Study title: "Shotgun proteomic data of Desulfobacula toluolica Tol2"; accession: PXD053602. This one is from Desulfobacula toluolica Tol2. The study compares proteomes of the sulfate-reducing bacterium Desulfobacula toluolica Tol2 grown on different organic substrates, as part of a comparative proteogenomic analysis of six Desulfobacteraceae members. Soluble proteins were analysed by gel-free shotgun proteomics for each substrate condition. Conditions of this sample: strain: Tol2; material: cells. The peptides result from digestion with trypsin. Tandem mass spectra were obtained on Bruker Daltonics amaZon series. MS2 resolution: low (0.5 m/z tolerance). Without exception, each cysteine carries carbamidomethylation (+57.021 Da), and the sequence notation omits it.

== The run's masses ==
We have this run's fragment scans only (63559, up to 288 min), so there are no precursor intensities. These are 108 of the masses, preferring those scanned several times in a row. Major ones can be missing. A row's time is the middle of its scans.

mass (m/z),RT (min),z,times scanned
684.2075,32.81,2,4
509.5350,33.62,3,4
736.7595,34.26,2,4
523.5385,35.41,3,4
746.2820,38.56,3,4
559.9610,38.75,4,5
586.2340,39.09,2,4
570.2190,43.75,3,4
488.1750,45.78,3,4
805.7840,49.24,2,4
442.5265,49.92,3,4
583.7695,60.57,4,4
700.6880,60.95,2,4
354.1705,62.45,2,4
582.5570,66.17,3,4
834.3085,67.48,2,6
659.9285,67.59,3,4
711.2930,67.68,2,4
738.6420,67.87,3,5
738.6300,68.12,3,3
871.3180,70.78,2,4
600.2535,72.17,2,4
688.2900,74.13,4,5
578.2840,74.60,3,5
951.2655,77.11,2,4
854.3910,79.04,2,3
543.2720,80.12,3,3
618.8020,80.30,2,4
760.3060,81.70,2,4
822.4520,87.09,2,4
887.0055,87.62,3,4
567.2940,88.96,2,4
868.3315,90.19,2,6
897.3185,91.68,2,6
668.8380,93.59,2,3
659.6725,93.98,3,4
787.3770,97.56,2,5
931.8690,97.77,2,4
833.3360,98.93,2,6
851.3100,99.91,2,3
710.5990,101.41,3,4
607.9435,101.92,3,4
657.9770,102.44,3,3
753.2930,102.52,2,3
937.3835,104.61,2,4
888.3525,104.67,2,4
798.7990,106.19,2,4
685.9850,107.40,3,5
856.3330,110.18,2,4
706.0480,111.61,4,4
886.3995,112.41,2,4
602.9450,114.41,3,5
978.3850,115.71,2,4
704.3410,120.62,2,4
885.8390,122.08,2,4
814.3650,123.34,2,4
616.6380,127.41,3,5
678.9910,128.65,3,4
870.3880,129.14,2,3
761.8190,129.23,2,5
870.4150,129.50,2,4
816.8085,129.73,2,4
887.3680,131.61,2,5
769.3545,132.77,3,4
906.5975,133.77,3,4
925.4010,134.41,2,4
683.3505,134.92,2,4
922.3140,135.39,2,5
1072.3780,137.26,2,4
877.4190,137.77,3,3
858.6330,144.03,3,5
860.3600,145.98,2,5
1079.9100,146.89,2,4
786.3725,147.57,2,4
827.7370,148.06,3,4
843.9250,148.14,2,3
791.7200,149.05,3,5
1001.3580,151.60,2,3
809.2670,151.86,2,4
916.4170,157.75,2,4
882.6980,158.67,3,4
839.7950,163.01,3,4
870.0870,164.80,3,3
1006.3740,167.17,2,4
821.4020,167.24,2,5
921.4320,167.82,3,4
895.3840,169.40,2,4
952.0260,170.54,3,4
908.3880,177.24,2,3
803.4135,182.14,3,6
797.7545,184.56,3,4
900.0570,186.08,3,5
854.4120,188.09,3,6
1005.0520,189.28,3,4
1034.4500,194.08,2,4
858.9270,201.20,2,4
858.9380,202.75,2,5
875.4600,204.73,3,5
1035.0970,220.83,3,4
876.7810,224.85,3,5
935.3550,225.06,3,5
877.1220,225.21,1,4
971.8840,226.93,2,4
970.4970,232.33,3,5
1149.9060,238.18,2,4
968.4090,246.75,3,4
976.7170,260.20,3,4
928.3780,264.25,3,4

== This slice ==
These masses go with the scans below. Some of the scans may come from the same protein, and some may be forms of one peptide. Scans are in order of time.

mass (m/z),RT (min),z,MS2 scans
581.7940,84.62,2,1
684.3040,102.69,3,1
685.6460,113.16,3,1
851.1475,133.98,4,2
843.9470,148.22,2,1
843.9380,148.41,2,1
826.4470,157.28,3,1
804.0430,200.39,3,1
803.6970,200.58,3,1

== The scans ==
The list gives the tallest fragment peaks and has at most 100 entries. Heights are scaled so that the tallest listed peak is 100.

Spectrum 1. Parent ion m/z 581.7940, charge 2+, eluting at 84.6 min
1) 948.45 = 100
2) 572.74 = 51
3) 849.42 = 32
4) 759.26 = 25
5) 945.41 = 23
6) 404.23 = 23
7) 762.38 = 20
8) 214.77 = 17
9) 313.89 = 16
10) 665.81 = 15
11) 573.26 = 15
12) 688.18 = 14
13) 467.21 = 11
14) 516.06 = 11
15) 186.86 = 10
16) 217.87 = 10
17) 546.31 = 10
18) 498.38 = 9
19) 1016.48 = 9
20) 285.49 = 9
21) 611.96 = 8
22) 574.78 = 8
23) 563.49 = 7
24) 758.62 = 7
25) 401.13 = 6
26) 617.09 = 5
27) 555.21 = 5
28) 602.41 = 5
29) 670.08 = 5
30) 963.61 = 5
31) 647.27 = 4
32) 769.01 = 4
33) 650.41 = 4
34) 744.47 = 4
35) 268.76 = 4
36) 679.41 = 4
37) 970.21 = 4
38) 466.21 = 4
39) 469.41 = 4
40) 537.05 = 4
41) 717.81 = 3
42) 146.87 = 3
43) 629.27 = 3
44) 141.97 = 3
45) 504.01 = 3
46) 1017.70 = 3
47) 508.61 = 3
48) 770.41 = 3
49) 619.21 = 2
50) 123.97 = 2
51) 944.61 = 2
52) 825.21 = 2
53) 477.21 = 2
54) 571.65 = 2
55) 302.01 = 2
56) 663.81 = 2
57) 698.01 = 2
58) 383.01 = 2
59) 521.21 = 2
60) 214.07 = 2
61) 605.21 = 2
What each peak is:
* 146.87 = y1
* 186.86 = a2
* 214.77 = b2
* 217.87 = y2
* 313.89 = b3
* 383.01 = b4-H2O
* 401.13 = b4
* 404.23 = y3
* 516.06 = b5
* 546.31 = y5
* 572.74 = precursor-H2O²⁺
* 617.09 = b6
* 629.27 = y6-H2O
* 647.27 = y6
* 688.18 = b7
* 744.47 = y7-H2O
* 759.26 = b8
* 762.38 = y7
* 849.42 = y8
* 945.41 = b9
* 948.45 = y9
* 1016.48 = b10
ID: DVVSDTAAWAK
Match probability: 99%
From: CdhD: CO dehydrogenase/acetyl-CoA synthase complex, delta subunit (cdhD, K0NEA6)

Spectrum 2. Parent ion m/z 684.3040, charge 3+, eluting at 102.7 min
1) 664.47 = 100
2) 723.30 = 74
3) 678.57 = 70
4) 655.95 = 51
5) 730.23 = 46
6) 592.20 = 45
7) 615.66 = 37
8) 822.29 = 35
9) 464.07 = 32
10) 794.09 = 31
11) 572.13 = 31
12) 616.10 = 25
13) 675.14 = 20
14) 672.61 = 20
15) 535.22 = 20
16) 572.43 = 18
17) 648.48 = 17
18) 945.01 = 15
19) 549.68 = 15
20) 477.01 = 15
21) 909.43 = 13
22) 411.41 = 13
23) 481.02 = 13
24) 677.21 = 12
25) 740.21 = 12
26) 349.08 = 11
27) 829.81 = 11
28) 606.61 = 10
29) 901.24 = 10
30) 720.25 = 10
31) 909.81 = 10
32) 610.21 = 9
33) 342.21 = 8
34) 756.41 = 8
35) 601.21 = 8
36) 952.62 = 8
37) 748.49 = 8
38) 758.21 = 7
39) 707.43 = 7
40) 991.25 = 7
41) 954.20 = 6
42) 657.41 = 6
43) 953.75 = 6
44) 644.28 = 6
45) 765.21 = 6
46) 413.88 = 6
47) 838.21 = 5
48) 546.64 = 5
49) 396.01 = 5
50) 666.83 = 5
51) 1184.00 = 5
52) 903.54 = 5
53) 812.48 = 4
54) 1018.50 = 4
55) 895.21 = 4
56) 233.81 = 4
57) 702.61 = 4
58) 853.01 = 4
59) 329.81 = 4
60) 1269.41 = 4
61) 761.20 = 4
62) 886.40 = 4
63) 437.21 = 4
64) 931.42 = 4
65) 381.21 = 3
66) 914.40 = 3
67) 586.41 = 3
What each peak is:
* 342.21 = b3
* 349.08 = y3
* 464.07 = y4
* 477.01 = y8²⁺
* 549.68 = b10²⁺
* 572.13 = b5
* 592.20 = y5
* 615.66 = b11²⁺
* 655.95 = b12-H2O²⁺
* 664.47 = b12²⁺
* 678.57 = precursor-H2O³⁺
* 723.30 = y6
* 730.23 = b13²⁺
* 740.21 = y13²⁺
* 794.09 = b14²⁺
* 822.29 = y7
* 909.43 = b16²⁺
* 1269.41 = y11
ID: HFGMVIPSDNMVMQDDSK
Match probability: 99%
From: Conserved uncharacterized protein (TOL2_C14740, K0NLU4)

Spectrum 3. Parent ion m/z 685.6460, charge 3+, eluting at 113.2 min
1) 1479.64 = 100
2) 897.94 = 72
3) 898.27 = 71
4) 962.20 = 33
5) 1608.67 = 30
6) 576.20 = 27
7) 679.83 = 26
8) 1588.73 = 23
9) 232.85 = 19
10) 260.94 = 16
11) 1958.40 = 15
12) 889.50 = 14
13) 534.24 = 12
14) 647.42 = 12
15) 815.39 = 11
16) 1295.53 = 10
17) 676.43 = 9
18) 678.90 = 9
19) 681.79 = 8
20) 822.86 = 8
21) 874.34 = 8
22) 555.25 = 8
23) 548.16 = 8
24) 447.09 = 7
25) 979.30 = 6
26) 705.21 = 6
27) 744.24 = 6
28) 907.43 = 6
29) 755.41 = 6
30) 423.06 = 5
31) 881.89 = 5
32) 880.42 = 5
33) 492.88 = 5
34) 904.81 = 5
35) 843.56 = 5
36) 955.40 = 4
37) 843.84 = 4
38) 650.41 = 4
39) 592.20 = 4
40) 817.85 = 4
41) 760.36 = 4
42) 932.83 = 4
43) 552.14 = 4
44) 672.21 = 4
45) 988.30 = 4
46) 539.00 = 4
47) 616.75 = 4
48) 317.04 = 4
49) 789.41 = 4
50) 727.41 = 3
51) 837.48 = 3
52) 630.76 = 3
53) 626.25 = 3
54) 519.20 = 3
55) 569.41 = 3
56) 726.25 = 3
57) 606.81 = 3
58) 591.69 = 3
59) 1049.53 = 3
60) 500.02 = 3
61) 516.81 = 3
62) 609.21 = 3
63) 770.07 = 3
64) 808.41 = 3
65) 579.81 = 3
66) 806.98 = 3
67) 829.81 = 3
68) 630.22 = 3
What each peak is:
* 232.85 = a2
* 260.94 = b2
* 447.09 = b3
* 534.24 = y8²⁺
* 576.20 = b4
* 591.69 = y9²⁺
* 630.22 = y5-NH3
* 647.42 = y5 or y10-H2O²⁺
* 679.83 = precursor-H2O³⁺
* 726.25 = b6-H2O
* 744.24 = b6
* 760.36 = y6
* 822.86 = b13²⁺
* 889.50 = y7-H2O or y14-NH3²⁺
* 897.94 = y14²⁺
* 907.43 = y7
* 979.30 = y15²⁺
* 988.30 = b8
* 1049.53 = y8-H2O
* 1295.53 = b10
* 1479.64 = y12
* 1608.67 = y13
ID: PYWEPAEDCFIVHYTK
Match probability: 99%
From: Conserved uncharacterized protein (TOL2_C14740, K0NLU4)

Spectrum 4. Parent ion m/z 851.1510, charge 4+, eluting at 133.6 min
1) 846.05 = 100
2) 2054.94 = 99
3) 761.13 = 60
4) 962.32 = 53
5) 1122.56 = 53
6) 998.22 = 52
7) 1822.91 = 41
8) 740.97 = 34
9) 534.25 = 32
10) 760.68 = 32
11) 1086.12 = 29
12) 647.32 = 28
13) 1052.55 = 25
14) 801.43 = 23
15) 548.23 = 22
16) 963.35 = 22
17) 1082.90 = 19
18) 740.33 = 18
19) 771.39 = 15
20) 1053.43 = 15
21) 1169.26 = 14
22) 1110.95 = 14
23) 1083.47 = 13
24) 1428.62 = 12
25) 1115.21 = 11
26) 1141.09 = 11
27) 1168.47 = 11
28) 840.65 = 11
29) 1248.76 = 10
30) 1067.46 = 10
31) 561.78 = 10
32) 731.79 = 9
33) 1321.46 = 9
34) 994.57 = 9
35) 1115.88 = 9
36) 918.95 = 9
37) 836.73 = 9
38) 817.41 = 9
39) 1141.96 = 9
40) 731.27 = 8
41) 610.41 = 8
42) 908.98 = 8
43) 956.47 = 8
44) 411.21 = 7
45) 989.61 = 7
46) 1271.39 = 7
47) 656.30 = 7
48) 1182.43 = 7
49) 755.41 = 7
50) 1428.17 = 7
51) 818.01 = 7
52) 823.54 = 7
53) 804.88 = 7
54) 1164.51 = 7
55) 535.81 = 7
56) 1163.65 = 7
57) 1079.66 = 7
What each peak is:
* 411.21 = y3
* 534.25 = y8²⁺
* 548.23 = y4
* 561.78 = b10²⁺
* 610.41 = b11²⁺
* 647.32 = y5
* 656.30 = y10²⁺
* 740.33 = y12²⁺
* 740.97 = b19³⁺
* 761.13 = y18³⁺
* 962.32 = b16²⁺
* 998.22 = b25³⁺
* 1052.55 = b26³⁺
* 1067.46 = y8
* 1082.90 = y27³⁺ or y17-H2O²⁺
* 1086.12 = b27³⁺
* 1110.95 = b19²⁺
* 1122.56 = b10
* 1164.51 = y9-H2O
* 1168.47 = b20²⁺
* 1182.43 = y9
* 1321.46 = b22²⁺
* 2054.94 = y16
ID: RPGAYAFVMEPKPYWEPAEDCFIVHYTK
Match probability: 99%
From: Conserved uncharacterized protein (TOL2_C14740, K0NLU4)

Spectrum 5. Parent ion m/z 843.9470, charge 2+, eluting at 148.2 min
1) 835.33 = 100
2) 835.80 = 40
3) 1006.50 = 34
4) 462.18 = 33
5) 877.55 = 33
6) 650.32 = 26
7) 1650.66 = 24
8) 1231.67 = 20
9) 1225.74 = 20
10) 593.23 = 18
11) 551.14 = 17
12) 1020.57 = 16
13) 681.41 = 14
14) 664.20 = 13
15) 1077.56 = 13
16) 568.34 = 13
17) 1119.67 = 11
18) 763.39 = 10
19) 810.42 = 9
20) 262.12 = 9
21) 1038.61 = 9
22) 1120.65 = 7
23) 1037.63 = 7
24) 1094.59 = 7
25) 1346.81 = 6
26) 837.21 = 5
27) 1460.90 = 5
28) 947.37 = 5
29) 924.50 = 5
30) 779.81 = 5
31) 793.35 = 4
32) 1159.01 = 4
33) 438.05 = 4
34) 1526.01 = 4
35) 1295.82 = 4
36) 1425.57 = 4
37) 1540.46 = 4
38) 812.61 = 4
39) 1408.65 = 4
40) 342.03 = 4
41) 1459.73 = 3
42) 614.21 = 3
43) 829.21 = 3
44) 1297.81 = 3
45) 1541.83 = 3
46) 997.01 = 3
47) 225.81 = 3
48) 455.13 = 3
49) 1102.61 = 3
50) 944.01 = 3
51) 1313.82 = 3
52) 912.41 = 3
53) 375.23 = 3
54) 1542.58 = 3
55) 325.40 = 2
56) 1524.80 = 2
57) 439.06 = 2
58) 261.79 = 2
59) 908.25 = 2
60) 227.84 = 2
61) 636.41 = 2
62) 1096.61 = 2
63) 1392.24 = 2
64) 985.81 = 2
What each peak is:
* 262.12 = y2
* 342.03 = b3
* 375.23 = y3
* 455.13 = b4
* 462.18 = y4
* 551.14 = y10-H2O²⁺ or b5-NH3
* 568.34 = b5
* 593.23 = y5
* 650.32 = y6
* 681.41 = b6
* 763.39 = y7
* 793.35 = b7-NH3
* 810.42 = b7
* 835.33 = precursor-H2O²⁺
* 835.80 = precursor-NH3²⁺
* 877.55 = y8
* 924.50 = b8
* 1006.50 = y9
* 1020.57 = b9-NH3
* 1037.63 = b9
* 1077.56 = b10-NH3
* 1094.59 = b10
* 1102.61 = y10-NH3
* 1119.67 = y10
* 1120.65 = y10 isotope
* 1225.74 = b11
* 1408.65 = b13-NH3
* 1459.73 = y13
* 1541.83 = y14-NH3
ID: QVNILLENLGMSLDK
Match probability: 99%
From: CdhD: CO dehydrogenase/acetyl-CoA synthase complex, delta subunit (cdhD, K0NEA6)

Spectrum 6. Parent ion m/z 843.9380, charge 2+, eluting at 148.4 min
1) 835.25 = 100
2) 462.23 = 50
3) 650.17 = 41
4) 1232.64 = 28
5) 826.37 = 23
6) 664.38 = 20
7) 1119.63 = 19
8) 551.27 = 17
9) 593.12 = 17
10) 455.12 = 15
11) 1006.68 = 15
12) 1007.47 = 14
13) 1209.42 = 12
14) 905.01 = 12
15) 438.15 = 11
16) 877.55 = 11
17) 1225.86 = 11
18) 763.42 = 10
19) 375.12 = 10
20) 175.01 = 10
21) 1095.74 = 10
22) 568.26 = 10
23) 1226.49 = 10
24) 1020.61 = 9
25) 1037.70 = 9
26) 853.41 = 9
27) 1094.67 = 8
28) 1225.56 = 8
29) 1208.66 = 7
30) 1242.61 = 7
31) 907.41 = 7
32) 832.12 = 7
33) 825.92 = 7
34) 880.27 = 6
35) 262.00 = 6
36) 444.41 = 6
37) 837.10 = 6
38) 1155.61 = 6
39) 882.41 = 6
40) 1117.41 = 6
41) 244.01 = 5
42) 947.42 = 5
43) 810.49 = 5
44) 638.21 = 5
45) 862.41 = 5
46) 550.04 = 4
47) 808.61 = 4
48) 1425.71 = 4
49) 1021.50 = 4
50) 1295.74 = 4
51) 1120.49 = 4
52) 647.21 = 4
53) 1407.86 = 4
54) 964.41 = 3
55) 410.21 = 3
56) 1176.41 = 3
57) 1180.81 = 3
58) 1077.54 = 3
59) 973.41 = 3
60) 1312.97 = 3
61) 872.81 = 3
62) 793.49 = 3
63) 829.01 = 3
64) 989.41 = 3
Same precursor as scan 5 and at about the same time. Shared peaks include scan 5's y3, y4, y5, y6, y7, y8, y9 and y10.
What each peak is:
* 244.01 = y2-H2O
* 262.00 = y2
* 375.12 = y3
* 438.15 = b4-NH3
* 455.12 = b4
* 462.23 = y4
* 551.27 = b5-NH3
* 568.26 = b5
* 593.12 = y5
* 650.17 = y6
* 664.38 = b6-NH3
* 763.42 = y7
* 793.49 = b7-NH3
* 810.49 = b7
* 835.25 = precursor-H2O²⁺
* 877.55 = y8
* 907.41 = b8-NH3
* 989.41 = y9-NH3
* 1006.68 = y9
* 1020.61 = b9-NH3
* 1021.50 = b9-NH3 isotope
* 1037.70 = b9
* 1077.54 = b10-NH3
* 1094.67 = b10
* 1119.63 = y10
* 1120.49 = y10 isotope
* 1208.66 = b11-NH3
* 1225.86 = b11
* 1232.64 = y11
* 1295.74 = b12-NH3
* 1407.86 = b13-H2O
* 1425.71 = b13
ID: QVNILLENLGMSLDK
Match probability: 99%
From: CdhD: CO dehydrogenase/acetyl-CoA synthase complex, delta subunit (cdhD, K0NEA6)

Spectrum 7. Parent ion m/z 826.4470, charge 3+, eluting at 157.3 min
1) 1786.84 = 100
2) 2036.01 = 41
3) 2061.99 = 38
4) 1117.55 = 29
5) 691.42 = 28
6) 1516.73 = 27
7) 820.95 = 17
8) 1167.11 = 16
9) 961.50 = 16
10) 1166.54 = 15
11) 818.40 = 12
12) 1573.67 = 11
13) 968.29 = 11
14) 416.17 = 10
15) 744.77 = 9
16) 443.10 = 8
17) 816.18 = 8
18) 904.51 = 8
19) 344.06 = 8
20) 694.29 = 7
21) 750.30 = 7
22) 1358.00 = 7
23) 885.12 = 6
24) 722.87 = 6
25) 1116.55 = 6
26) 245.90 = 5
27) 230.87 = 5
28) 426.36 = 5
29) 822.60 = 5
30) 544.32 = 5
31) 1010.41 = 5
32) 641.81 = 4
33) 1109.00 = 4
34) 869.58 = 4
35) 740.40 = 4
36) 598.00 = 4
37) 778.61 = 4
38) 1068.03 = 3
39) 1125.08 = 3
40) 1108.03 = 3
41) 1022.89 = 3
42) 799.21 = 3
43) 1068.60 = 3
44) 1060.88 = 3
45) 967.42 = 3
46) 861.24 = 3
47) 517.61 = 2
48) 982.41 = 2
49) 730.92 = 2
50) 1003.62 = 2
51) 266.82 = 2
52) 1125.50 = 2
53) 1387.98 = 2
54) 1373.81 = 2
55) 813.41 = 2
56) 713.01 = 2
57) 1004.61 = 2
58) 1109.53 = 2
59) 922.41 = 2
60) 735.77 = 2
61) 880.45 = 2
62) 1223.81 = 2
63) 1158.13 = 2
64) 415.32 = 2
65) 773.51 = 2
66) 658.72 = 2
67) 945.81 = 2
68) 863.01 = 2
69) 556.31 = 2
What each peak is:
* 230.87 = b2
* 344.06 = b3
* 416.17 = y4
* 443.10 = b4
* 544.32 = y5
* 641.81 = b12²⁺
* 691.42 = y6
* 740.40 = b7
* 869.58 = y16²⁺
* 904.51 = y8
* 961.50 = y9
* 967.42 = b18²⁺
* 1068.03 = y20²⁺
* 1116.55 = b21²⁺
* 1166.54 = b22²⁺
* 1516.73 = b14
* 1573.67 = b15
* 1786.84 = b17
* 2061.99 = b19
ID: TEIVPLSKPFGLYAGNVFQGIVK
Match probability: 99%
From: Conserved uncharacterized protein (TOL2_C14740, K0NLU4)

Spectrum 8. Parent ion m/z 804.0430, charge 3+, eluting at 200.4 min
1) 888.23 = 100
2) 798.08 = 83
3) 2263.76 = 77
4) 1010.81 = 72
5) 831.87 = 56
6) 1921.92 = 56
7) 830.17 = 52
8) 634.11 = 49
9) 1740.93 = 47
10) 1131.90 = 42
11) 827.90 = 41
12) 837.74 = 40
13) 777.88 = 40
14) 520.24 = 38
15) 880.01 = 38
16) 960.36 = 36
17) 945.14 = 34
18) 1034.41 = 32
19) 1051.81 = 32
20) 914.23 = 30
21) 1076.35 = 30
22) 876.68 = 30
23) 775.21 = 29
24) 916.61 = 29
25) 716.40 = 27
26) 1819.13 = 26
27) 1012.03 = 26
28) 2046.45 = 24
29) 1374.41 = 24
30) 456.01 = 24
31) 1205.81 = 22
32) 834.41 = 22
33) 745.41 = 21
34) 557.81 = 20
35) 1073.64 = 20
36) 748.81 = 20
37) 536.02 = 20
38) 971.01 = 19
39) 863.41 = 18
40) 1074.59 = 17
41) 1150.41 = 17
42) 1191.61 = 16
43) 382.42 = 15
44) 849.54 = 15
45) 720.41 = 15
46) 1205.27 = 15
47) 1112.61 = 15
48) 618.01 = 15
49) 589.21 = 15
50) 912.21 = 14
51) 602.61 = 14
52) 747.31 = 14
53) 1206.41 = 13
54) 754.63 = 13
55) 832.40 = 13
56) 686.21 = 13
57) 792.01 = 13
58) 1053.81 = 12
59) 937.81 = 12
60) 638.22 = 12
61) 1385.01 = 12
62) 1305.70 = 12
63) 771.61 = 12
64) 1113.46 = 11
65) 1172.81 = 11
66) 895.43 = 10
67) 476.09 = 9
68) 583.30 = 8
What each peak is:
* 520.24 = y4
* 589.21 = b6
* 602.61 = b11²⁺
* 634.11 = y5
* 716.40 = y12-H2O²⁺
* 747.31 = y6
* 775.21 = b14²⁺
* 798.08 = precursor-H2O³⁺
* 831.87 = b15²⁺
* 888.23 = b16²⁺
* 945.14 = b17²⁺
* 960.36 = b9
* 1010.81 = b18²⁺
* 1073.64 = b10
* 1074.59 = b10 isotope
* 1131.90 = b20²⁺
* 1205.81 = y10
* 1305.70 = b12
ID: IADSSDELEIMTDELLNMEIK with an M+1 precursor
Match probability: 99%
From: SucC2: succinyl-CoA ligase, beta subunit (sucC2, K0NQ58)

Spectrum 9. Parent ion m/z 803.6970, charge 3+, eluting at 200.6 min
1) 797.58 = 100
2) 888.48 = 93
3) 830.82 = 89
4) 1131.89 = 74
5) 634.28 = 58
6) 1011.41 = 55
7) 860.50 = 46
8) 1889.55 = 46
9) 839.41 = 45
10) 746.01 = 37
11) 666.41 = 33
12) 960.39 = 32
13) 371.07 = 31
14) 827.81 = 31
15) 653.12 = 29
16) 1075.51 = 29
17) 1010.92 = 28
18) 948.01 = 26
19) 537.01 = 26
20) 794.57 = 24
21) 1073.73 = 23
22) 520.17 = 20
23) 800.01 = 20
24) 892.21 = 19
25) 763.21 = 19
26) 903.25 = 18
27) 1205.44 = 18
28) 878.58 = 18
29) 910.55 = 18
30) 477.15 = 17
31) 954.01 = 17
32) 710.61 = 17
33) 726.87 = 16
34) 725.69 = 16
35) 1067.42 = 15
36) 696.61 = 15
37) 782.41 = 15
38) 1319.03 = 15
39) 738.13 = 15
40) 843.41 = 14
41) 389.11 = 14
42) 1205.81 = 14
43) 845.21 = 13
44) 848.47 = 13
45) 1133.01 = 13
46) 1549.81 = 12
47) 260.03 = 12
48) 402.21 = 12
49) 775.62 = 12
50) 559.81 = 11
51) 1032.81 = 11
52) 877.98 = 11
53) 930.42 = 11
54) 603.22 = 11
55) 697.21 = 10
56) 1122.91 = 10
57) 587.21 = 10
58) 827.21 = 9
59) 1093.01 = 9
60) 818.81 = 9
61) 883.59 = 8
What each peak is:
* 260.03 = y2
* 389.11 = y3
* 520.17 = y4
* 603.22 = y10²⁺ or b11²⁺
* 634.28 = y5
* 653.12 = b12²⁺
* 710.61 = b13²⁺
* 725.69 = y12²⁺
* 775.62 = b14²⁺
* 797.58 = precursor-H2O³⁺
* 843.41 = y7-NH3
* 860.50 = y7
* 888.48 = b16²⁺
* 960.39 = b9
* 1011.41 = b18²⁺
* 1075.51 = b19²⁺
* 1122.91 = b20-H2O²⁺
* 1131.89 = b20²⁺
* 1205.44 = y10
* 1549.81 = b14
ID: IADSSDELEIMTDELLNMEIK
Match probability: 90%
From: SucC2: succinyl-CoA ligase, beta subunit (sucC2, K0NQ58)

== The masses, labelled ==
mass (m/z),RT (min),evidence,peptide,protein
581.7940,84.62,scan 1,DVVSDTAAWAK,cdhD
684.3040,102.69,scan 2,HFGMVIPSDNMVMQDDSK,Conserved uncharacterized protein (K0NLU4)
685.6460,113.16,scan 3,PYWEPAEDCFIVHYTK,Conserved uncharacterized protein (K0NLU4)
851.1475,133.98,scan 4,RPGAYAFVMEPKPYWEPAEDCFIVHYTK,Conserved uncharacterized protein (K0NLU4)
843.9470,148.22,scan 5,QVNILLENLGMSLDK,cdhD
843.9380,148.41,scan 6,QVNILLENLGMSLDK,cdhD
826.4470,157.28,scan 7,TEIVPLSKPFGLYAGNVFQGIVK,Conserved uncharacterized protein (K0NLU4)
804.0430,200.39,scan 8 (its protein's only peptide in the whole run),IADSSDELEIMTDELLNMEIK with an M+1 precursor,sucC2 (rests on one peptide)
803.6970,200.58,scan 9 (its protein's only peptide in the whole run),IADSSDELEIMTDELLNMEIK,sucC2 (rests on one peptide)

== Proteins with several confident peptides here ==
- Scans 1, 5 and 6: 2 peptides of CdhD: CO dehydrogenase/acetyl-CoA synthase complex, delta subunit (cdhD, K0NEA6). These scans cover residues 71-81 and 190-204 of its 515 residues.
- Scans 2, 3, 4 and 7: 4 peptides of Conserved uncharacterized protein (TOL2_C14740, K0NLU4). These scans cover residues 24-41, 100-127 and 147-169 of its 258 residues.